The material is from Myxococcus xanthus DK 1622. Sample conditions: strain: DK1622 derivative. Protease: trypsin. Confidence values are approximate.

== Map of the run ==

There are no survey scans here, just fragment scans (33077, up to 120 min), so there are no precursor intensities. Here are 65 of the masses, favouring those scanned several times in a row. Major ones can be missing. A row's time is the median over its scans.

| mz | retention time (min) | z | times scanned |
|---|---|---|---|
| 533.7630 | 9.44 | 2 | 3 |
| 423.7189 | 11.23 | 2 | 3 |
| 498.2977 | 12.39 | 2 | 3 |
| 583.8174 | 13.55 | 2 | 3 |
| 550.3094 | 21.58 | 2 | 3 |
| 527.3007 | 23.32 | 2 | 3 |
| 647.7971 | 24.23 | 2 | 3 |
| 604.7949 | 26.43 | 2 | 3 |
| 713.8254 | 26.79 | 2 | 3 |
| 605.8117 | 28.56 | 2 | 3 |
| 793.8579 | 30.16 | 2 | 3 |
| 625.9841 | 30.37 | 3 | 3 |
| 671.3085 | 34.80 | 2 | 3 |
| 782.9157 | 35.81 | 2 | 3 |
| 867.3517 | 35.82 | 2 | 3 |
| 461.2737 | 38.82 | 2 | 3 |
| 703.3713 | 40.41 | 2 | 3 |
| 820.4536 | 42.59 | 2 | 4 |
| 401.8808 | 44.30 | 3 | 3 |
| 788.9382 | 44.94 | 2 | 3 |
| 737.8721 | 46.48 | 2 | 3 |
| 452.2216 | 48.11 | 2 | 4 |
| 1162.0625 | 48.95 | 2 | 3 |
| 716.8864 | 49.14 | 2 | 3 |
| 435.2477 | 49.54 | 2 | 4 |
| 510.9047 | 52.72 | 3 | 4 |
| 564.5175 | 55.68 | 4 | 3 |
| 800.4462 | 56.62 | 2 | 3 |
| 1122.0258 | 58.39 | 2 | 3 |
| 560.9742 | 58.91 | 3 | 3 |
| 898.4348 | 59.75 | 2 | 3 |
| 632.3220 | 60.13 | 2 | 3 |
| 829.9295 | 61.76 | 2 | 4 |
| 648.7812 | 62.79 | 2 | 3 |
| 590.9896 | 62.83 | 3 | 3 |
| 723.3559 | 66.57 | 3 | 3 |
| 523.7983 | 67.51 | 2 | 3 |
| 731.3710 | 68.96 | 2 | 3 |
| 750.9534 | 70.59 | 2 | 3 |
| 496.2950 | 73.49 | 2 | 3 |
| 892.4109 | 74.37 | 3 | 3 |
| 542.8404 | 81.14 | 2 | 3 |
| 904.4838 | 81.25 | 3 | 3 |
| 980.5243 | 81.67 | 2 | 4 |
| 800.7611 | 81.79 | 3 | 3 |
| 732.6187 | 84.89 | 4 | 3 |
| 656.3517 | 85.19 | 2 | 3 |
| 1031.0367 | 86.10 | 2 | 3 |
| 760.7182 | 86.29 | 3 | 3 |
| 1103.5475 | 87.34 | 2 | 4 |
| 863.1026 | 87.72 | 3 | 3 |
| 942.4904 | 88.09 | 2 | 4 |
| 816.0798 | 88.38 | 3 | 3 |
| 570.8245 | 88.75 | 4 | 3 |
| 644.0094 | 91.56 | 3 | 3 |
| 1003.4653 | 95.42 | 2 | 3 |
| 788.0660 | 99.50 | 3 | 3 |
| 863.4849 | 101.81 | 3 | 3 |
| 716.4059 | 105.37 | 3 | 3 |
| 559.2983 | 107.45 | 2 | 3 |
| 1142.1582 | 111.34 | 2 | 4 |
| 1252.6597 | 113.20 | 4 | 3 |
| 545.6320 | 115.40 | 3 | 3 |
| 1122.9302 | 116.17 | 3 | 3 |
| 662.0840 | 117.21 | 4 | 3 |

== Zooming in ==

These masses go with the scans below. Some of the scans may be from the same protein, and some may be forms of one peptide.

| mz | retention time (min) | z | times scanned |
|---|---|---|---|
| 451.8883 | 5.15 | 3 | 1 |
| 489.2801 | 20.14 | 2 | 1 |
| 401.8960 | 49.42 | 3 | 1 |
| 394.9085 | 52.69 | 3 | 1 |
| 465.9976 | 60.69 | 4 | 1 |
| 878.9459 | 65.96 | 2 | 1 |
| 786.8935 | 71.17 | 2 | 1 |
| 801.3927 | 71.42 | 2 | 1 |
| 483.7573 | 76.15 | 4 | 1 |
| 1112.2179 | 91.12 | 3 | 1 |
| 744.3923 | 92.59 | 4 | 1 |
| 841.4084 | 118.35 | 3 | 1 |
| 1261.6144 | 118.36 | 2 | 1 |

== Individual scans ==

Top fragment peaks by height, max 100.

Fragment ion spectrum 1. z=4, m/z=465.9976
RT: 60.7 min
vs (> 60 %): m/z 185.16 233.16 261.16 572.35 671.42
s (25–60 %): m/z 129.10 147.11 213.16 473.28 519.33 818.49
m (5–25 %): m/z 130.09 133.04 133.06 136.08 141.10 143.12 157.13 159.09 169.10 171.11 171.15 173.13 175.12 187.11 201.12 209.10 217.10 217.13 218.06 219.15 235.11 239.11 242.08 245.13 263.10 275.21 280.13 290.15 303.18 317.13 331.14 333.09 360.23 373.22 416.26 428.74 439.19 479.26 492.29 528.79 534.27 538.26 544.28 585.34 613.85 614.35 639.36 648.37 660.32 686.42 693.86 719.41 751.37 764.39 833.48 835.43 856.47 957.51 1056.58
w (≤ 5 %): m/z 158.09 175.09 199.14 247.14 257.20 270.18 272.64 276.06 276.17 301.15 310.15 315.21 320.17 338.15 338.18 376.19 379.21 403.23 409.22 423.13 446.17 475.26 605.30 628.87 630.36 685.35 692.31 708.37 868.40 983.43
Fragment ions: {"y1": 147.11, "y2": 275.21, "y4": 519.33, "y5": 648.37, "y6": 719.41, "y7": 856.47, "y7++": 428.74, "y8": 957.51, "y8++": 479.26, "y9": 1056.58, "y9++": 528.79, "y10++": 585.34, "y11++": 613.85, "y12++": 693.86, "y13++": 751.37, "b2": 213.16, "b3": 360.23, "b4": 475.26, "b6": 692.31, "y1-H2O": 129.10, "y1-NH3": 130.09, "y2-H2O": 257.20, "y5-H2O": 630.36, "y12-NH3++": 685.35, "a2": 185.16, "internal GLV": 270.18, "internal THA": 310.15, "internal VTH-H2O": 320.17, "internal C[+57.0215]GL": 331.14, "internal DC[+57.0215]G": 333.09, "internal HAE": 338.15, "internal VTH": 338.18, "internal PFK": 373.22, "internal LFD": 376.19, "internal VTHA": 409.22, "internal FDC[+57.0215]": 423.13, "internal THAE": 439.19, "internal DC[+57.0215]GL": 446.17, "immonium C(cam)": 133.04, "y11++ 13C": 614.35}
What it could be:
#1 VLFDC[+57.0215]GLVTHAEPFKK	0.99
Probable second peptide in the scan: IFVVGLGAR, 2+, precursor 466.29. Ions: y1 175.12, b2 261.16, y3 303.18, y4 416.26, y5 473.28, y6 572.35, y7 671.42, b7 686.42, y8 818.49

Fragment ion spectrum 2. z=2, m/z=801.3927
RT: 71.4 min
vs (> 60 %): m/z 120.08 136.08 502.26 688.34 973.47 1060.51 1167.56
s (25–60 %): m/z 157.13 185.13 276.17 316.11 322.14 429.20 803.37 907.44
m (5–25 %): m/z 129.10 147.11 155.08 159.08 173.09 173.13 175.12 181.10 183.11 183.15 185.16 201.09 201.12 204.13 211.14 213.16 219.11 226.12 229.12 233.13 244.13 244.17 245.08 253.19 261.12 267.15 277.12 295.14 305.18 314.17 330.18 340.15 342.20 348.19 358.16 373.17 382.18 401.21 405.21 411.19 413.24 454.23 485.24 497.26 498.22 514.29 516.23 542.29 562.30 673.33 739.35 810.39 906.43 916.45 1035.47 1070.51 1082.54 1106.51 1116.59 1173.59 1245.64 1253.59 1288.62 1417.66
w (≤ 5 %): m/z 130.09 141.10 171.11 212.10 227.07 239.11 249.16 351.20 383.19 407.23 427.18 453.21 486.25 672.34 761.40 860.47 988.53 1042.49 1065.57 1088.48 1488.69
Fragment ions: {"y1": 175.12, "y2": 276.17, "y3": 405.21, "y4": 502.26, "y5": 688.34, "y6": 803.37, "y7": 916.45, "y8": 973.47, "y9": 1060.51, "y10": 1173.59, "y11": 1288.62, "y12": 1417.66, "y13": 1488.69, "b2": 185.13, "b3": 314.17, "b4": 429.20, "b5": 542.29, "y4-NH3": 485.24, "y9-H2O": 1042.49, "b4-H2O": 411.19, "a2": 157.13, "a4": 401.21, "a5": 514.29, "internal GL": 171.11, "internal AE-CO": 173.09, "internal AE": 201.09, "internal ED-H2O": 227.07, "internal DL": 229.12, "internal ED": 245.08, "internal AED": 316.11, "internal EDL-H2O": 340.15, "internal EDL": 358.16, "internal DLSG": 373.17}
What it could be:
#1 LAEDLSGLDWPETR	0.99
Probable second peptide in the scan: LSFFAETDQPNFGK, 2+, precursor 800.88. Ions: y1 147.11, b2 201.12, y2 204.13, b3 348.19, y3 351.20, y5 562.30, y8 906.43, y9 1035.47, y10 1106.51

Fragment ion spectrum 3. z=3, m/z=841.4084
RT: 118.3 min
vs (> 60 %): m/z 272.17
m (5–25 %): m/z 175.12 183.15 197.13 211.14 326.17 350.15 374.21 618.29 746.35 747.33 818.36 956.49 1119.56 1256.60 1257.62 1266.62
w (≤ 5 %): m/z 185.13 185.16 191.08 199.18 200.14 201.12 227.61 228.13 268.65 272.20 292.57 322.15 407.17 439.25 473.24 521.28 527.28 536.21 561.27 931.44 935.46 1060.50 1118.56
Fragment ions: {"y1": 175.12, "y2": 272.17, "y5": 561.27, "y6": 618.29, "y7": 747.33, "y8": 818.36, "y9": 931.44, "y10": 1060.50, "y12": 1256.60, "b2": 350.15, "b3": 407.17, "b4": 536.21, "b6": 746.35, "b8": 956.49, "b9": 1119.56, "b10": 1266.62, "a2": 322.15, "internal PI-CO": 183.15, "internal LA": 185.13, "internal PV": 197.13, "internal PI": 211.14, "internal PVE": 326.17, "internal PIY": 374.21, "internal FPVE": 473.24, "internal PIYF": 521.28}
What it could be:
#1 YWGEPIPIYFPVELAEGSSDPR	0.90

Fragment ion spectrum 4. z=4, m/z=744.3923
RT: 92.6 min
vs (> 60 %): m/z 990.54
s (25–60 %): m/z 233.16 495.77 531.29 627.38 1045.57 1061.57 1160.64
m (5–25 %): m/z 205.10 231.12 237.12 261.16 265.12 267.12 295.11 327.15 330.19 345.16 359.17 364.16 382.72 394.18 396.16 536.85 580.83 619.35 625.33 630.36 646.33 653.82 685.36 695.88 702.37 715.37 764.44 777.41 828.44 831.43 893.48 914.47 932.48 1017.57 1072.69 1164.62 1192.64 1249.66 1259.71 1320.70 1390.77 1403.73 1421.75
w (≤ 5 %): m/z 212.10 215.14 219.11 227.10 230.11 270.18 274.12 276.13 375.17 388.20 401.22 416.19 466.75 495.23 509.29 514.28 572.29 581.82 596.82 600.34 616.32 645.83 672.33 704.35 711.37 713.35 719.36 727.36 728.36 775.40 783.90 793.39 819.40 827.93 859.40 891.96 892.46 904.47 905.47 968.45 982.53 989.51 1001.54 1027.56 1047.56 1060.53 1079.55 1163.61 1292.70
Fragment ions: {"y5": 627.38, "y6": 764.44, "y6++": 382.72, "y7": 893.48, "y8": 990.54, "y8++": 495.77, "y9": 1061.57, "y9++": 531.29, "y10": 1160.64, "y10++": 580.83, "y11": 1259.71, "y11++": 630.36, "y12++": 695.88, "y13++": 777.41, "y14++": 827.93, "y16++": 891.96, "y24+++": 905.47, "b2": 261.16, "b5": 619.35, "b7": 831.43, "b8": 932.48, "b8++": 466.75, "b9": 1045.57, "b10": 1192.64, "b10++": 596.82, "b11": 1249.66, "b11++": 625.33, "b12": 1320.70, "b13": 1421.75, "b13++": 711.37, "b8-H2O": 914.47, "b9-H2O": 1027.56, "b9-H2O++": 514.28, "b11-H2O++": 616.32, "b13-H2O": 1403.73, "b13-H2O++": 702.37, "b14-H2O++": 783.90, "a2": 233.16, "a9": 1017.57, "a12": 1292.70, "internal FG": 205.10, "internal GAT-H2O": 212.10, "internal TL": 215.14, "internal PE": 227.10, "internal GAT": 230.11, "internal MV": 231.12, "internal TY-CO": 237.12, "internal TY": 265.12, "internal YM-CO": 267.12, "internal VVA": 270.18, "internal FGA": 276.13, "internal YM": 295.11, "internal MVV": 330.19, "internal PEH": 364.16, "internal YMV": 394.18, "internal TYM": 396.16, "internal MVVA": 401.22, "internal TYMV": 495.23, "y16++ 13C": 892.46}
What it could be:
#1 IFTTRPDTLFGATYMVVAPEHPLLER	0.99

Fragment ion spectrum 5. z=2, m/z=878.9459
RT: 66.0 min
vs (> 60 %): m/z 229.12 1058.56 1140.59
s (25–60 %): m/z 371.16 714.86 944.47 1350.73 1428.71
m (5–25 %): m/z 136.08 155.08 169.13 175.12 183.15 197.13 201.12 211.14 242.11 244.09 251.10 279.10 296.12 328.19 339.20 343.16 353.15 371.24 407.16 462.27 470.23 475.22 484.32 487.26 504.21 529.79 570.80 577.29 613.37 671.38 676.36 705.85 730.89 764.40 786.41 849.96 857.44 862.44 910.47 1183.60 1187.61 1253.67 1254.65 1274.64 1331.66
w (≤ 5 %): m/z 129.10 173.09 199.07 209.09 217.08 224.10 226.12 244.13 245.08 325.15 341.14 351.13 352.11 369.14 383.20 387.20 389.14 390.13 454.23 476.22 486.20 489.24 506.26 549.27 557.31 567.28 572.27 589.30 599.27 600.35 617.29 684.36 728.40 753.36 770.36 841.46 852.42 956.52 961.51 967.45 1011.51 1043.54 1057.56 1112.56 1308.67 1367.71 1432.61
Fragment ions: {"y1": 175.12, "y3": 371.24, "y4": 484.32, "y5": 613.37, "y6": 728.40, "y7": 857.44, "y8": 944.47, "y9": 1043.54, "y10": 1140.59, "y10++": 570.80, "y11": 1253.67, "y12": 1350.73, "b2": 279.10, "b3": 407.16, "b4": 504.21, "b5": 617.29, "y13-H2O++": 730.89, "b3-H2O": 389.14, "b3-NH3": 390.13, "b4-H2O": 486.20, "a2": 251.10, "a4": 476.22, "a5": 589.30, "internal QPL": 339.20, "internal DQP": 341.14, "internal DQPL": 454.23, "immonium Y": 136.08}
What it could be:
#1 YDQPLPVSEDELPVR	0.99
Probable second peptide in the scan: VDDEGNTIKDETDFTVADAIPGSAR, 3+, precursor 879.41. Ions: y5 487.26, y6 600.35, y7 671.38, y8 786.41, y10 956.52, y11 1057.56, b13 1432.61

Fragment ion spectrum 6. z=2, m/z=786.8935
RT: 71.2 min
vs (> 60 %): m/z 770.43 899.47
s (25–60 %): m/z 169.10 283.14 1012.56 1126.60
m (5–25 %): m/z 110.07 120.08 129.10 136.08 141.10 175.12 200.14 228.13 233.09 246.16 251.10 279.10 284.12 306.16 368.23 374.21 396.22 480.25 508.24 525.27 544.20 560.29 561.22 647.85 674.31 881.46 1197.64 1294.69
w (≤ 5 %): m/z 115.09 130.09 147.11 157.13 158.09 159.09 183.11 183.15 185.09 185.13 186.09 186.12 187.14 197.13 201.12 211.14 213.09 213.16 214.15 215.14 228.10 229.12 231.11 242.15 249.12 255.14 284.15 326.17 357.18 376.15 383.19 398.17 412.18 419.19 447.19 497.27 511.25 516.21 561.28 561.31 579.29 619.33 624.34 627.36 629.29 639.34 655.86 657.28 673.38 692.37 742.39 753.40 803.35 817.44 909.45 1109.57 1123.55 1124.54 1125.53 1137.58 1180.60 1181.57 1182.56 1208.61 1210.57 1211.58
Fragment ions: {"y1": 175.12, "y2": 246.16, "y3": 374.21, "y4": 560.29, "y5": 673.38, "y6": 770.43, "y7": 899.47, "y8": 1012.56, "y9": 1126.60, "y10": 1197.64, "y11": 1294.69, "y11++": 647.85, "b2": 279.10, "b3": 376.15, "b4": 447.19, "b6": 674.31, "b7": 803.35, "y1-NH3": 158.09, "y6-NH3": 753.40, "y7-H2O": 881.46, "y9-NH3": 1109.57, "y10-NH3": 1180.60, "y11-NH3++": 639.34, "b5-NH3": 544.20, "b6-NH3": 657.28, "b10-NH3": 1182.56, "a2": 251.10, "a4": 419.19, "internal PA-CO": 141.10, "internal PA": 169.10, "internal PL-CO": 183.15, "internal DP-CO": 185.09, "internal AN": 186.09, "internal NI-CO": 200.14, "internal PL": 211.14, "internal DP": 213.09, "internal NI": 228.13, "internal PAN": 283.14, "internal NIE": 357.18, "internal PANI": 396.22, "internal DPAN": 398.17, "internal PANIE": 525.27, "immonium Y": 136.08, "immonium W": 159.09}
What it could be:
#1 YDPANIEPLWQAR	0.99

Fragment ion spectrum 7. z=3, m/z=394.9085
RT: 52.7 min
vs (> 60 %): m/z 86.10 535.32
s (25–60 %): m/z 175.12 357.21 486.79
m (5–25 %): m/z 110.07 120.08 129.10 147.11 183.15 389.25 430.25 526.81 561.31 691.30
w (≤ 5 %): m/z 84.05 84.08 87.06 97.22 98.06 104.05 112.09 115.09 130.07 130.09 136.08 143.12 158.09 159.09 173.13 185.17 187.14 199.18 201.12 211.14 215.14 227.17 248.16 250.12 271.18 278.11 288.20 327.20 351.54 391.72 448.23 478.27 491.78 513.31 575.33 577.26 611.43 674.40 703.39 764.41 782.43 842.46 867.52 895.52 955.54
Fragment ions: {"y1": 175.12, "y2": 288.20, "y3": 389.25, "y4": 575.33, "y5": 703.39, "y6++": 430.25, "y7++": 486.79, "y8++": 535.32, "y8+++": 357.21, "b2": 211.14, "b7": 895.52, "y1-NH3": 158.09, "y2-NH3": 271.18, "y6-NH3": 842.46, "y7-NH3": 955.54, "y8-NH3++": 526.81, "a2": 183.15, "a7": 867.52, "internal TL-CO": 187.14, "internal TL": 215.14, "internal PLRQWT": 782.43, "immonium Q-NH3": 84.05, "immonium L/I": 86.10, "immonium R-NH3": 112.09, "immonium W": 159.09}
What it could be:
#1 LPLRQWTLR	0.99

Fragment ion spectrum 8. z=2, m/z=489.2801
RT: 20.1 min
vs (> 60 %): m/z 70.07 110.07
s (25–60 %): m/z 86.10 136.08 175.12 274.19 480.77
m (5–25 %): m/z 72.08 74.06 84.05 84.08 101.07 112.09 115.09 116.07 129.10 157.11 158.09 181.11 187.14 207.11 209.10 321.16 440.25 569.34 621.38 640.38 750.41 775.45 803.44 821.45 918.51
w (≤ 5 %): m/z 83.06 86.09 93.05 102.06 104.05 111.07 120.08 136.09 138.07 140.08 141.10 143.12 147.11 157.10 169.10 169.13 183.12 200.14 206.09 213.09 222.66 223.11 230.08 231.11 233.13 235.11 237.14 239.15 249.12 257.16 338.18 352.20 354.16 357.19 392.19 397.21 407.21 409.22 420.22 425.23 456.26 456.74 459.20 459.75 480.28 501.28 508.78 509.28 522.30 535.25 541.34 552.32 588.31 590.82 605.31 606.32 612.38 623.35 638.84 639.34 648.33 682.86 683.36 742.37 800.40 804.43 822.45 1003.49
Fragment ions: {"y1": 175.12, "y2": 338.18, "y3": 409.22, "y4": 522.30, "y5": 621.38, "y6": 750.41, "y7": 821.45, "b3": 357.19, "b4": 456.26, "b5": 569.34, "b6": 640.38, "b7": 803.44, "y1-H2O": 157.11, "y1-NH3": 158.09, "y2-NH3": 321.16, "y3-NH3": 392.19, "y7-NH3": 804.43, "b5-NH3": 552.32, "b6-NH3": 623.35, "a5": 541.34, "a6": 612.38, "a7": 775.45, "p-H2O++": 480.28, "p-NH3++": 480.77, "immonium V": 72.08, "immonium E-H2O": 84.05, "immonium L/I": 86.10, "immonium E": 102.06, "immonium R-NH3": 112.09, "immonium Y": 136.08}
What it could be:
#1 RAEVLAYR	0.99

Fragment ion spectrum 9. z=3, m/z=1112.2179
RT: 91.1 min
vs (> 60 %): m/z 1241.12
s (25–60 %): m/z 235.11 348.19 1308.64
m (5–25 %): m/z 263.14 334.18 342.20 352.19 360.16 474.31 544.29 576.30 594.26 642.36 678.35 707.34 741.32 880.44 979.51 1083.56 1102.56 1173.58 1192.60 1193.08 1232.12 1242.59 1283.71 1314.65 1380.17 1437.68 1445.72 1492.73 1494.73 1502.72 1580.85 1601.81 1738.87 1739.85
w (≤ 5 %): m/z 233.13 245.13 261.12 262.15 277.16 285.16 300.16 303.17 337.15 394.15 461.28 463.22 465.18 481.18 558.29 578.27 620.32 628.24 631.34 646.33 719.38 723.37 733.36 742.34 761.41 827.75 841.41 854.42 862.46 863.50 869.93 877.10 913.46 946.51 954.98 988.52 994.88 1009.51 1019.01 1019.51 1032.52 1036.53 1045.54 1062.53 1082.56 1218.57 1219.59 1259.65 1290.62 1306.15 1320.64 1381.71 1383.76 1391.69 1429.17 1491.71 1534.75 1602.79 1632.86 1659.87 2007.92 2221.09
Fragment ions: {"y2": 262.15, "y4": 474.31, "y7": 761.41, "y8": 862.46, "y10": 1082.56, "y12": 1308.64, "y13": 1445.72, "y13++": 723.37, "y14": 1502.72, "y15": 1601.81, "y16": 1738.87, "y16++": 869.93, "y18++": 954.98, "y20++": 1019.01, "y22": 2221.09, "y23++": 1192.60, "y24++": 1241.12, "y25++": 1314.65, "y26++": 1380.17, "y27++": 1437.68, "b2": 235.11, "b3": 348.19, "b4": 461.28, "b5": 576.30, "b6": 707.34, "b7": 854.42, "b20++": 1062.53, "y12-H2O": 1290.62, "y22-NH3++": 1102.56, "y24-H2O++": 1232.12, "y25-NH3++": 1306.15, "y27-NH3++": 1429.17, "b5-H2O": 558.29, "internal PY-CO": 233.13, "internal FP": 245.13, "internal PY": 261.12, "internal YI": 277.16, "internal ILD": 342.20, "internal LDM": 360.16, "internal DMF": 394.15, "y20++ 13C": 1019.51}
What it could be:
#1 AYILDMFPYPSGAGLHVGHPEGYTATDIVSR	0.90

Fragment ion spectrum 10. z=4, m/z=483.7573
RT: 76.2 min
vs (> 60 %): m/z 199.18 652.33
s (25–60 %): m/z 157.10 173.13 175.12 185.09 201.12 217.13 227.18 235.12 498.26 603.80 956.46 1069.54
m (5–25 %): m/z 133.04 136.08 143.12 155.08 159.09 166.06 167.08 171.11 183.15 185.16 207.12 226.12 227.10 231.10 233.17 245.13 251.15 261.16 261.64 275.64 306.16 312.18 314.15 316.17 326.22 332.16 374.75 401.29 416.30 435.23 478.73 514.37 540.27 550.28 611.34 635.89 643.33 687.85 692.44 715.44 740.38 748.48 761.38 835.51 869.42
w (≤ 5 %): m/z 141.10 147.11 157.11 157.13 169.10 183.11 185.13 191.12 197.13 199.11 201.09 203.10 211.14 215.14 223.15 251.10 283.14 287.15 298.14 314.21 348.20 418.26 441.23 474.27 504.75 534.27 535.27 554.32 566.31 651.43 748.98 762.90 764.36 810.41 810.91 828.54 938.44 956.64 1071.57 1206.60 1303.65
Fragment ions: {"y1": 175.12, "y2": 312.18, "y3": 498.26, "y4": 611.34, "y5": 740.38, "y6": 869.42, "y7": 956.46, "y7++": 478.73, "y8": 1069.54, "y8++": 535.27, "y9": 1206.60, "y9++": 603.80, "y10": 1303.65, "y10++": 652.33, "y11++": 687.85, "y12++": 761.38, "y13+++": 540.27, "b2": 227.18, "b3": 314.21, "y1-H2O": 157.11, "y7-H2O": 938.44, "y10-H2O++": 643.33, "a2": 199.18, "internal AP-CO": 141.10, "internal SP-CO": 157.10, "internal SP-H2O": 167.08, "internal AP": 169.10, "internal LS-CO": 173.13, "internal LS-H2O": 183.11, "internal SP": 185.09, "internal LS": 201.12, "internal PH-CO": 207.12, "internal PF-CO": 217.13, "internal HL-CO": 223.15, "internal PH": 235.12, "internal PF": 245.13, "internal HL": 251.15, "internal APH": 306.16, "internal PFA": 316.17, "internal PHL": 348.20, "internal PFAPH": 550.28, "immonium W": 159.09}
What it could be:
#1 ILSPFAPHLSEELWHR	0.99

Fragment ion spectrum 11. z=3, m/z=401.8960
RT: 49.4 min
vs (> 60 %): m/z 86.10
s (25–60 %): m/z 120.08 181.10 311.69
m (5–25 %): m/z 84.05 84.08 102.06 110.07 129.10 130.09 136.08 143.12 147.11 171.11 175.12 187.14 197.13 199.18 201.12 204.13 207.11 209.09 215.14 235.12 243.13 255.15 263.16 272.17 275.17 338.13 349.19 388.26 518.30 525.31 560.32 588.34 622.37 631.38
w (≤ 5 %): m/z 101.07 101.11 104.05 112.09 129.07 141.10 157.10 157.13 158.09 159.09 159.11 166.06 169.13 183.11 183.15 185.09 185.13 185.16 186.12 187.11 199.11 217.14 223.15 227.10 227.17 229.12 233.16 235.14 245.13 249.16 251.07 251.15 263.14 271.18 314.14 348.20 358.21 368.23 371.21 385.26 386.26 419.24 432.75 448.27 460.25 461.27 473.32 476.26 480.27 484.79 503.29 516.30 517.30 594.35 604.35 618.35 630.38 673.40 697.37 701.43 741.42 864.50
Fragment ions: {"y1": 147.11, "y2": 204.13, "y3": 275.17, "y4": 388.26, "y5": 525.31, "y5++": 263.16, "y6": 622.37, "y6++": 311.69, "y7++": 368.23, "b2": 227.10, "y1-H2O": 129.10, "y1-NH3": 130.09, "y2-H2O": 186.12, "y2-NH3": 187.11, "b2-H2O": 209.09, "b3-H2O": 338.13, "a1": 102.06, "a2": 199.11, "internal IPH": 348.20, "internal PHLA": 419.24, "internal PHLAG": 476.26, "immonium E-H2O": 84.05, "immonium K-NH3": 84.08, "immonium L/I": 86.10, "immonium K": 101.11, "immonium H": 110.07}
What it could be:
#1 EPELIPHLAGK	0.99
Probable second peptide in the scan: IEVYLDGLRK, 3+, precursor 402.57. Ions: b2 243.13, y4 473.32, y5 588.34, b5 618.35, y6 701.43

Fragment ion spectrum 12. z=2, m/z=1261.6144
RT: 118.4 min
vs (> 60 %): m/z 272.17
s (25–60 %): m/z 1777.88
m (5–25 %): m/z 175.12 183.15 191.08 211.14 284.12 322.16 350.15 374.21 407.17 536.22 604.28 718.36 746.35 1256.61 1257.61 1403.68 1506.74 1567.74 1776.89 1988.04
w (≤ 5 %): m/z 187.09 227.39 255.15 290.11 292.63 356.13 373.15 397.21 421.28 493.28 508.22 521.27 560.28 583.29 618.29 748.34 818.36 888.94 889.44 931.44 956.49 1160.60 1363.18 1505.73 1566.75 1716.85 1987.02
Same neutral mass as scan 3, at another charge and at about the same time. The peaks in common include scan 3's b6, b8, y1, y2, y6, y8, y9 and y12.
Fragment ions: {"y1": 175.12, "y2": 272.17, "y6": 618.29, "y8": 818.36, "y9": 931.44, "y12": 1256.61, "y13": 1403.68, "y14": 1566.75, "y16": 1776.89, "y16++": 888.94, "y18": 1987.02, "b2": 350.15, "b3": 407.17, "b4": 536.22, "b6": 746.35, "b8": 956.49, "y2-NH3": 255.15, "a2": 322.16, "a4": 508.22, "a6": 718.36, "internal PI-CO": 183.15, "internal PI": 211.14, "internal GEP": 284.12, "internal WGE": 373.15, "internal PIY": 374.21, "internal GEPI": 397.21, "internal PIPI": 421.28, "internal PIYF": 521.27, "y12 13C": 1257.61}
What it could be:
#1 YWGEPIPIYFPVELAEGSSDPR	0.99

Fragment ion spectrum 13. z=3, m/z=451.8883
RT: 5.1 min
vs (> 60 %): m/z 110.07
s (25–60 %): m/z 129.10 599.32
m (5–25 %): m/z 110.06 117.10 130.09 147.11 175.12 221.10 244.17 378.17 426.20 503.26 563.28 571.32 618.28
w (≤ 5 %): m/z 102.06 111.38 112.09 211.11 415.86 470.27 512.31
Fragment ions: {"y1": 175.12, "y4": 503.26, "y5": 618.28, "y6++": 378.17, "b4": 470.27, "b5": 599.32, "b7++": 426.20, "a5": 571.32, "immonium E": 102.06, "immonium H": 110.07, "immonium R-NH3": 112.09}
What it could be:
#1 RLEAEHDEAQR	0.99

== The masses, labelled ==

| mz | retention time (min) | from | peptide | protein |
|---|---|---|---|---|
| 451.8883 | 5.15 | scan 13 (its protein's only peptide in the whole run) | RLEAEHDEAQR | rluA (rests on one peptide) |
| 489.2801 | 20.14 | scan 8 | RAEVLAYR | leuS |
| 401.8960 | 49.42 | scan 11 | EPELIPHLAGK | leuS |
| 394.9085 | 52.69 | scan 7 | LPLRQWTLR | leuS |
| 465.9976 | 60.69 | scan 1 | VLFDC[+57.0215]GLVTHAEPFKK | leuS |
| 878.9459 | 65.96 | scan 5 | YDQPLPVSEDELPVR | leuS |
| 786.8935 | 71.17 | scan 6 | YDPANIEPLWQAR | leuS |
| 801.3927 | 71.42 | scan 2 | LAEDLSGLDWPETR | leuS |
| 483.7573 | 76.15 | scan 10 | ILSPFAPHLSEELWHR | leuS |
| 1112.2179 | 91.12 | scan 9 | AYILDMFPYPSGAGLHVGHPEGYTATDIVSR | leuS |
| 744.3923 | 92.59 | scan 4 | IFTTRPDTLFGATYMVVAPEHPLLER | leuS |
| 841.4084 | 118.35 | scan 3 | YWGEPIPIYFPVELAEGSSDPR | leuS |
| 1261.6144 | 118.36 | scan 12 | YWGEPIPIYFPVELAEGSSDPR | leuS |

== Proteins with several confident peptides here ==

- Scans 1, 2, 3, 4, 5, 6, 7, 8, 9, 10, 11 and 12: 11 peptides of Leucine--tRNA ligase (leuS, Q1D544). These scans cover residues 8-20, 38-68, 190-198, 206-219, 247-272, 279-286, 432-453, 461-475, 572-587, 728-743 and 800-810 of its 828 residues.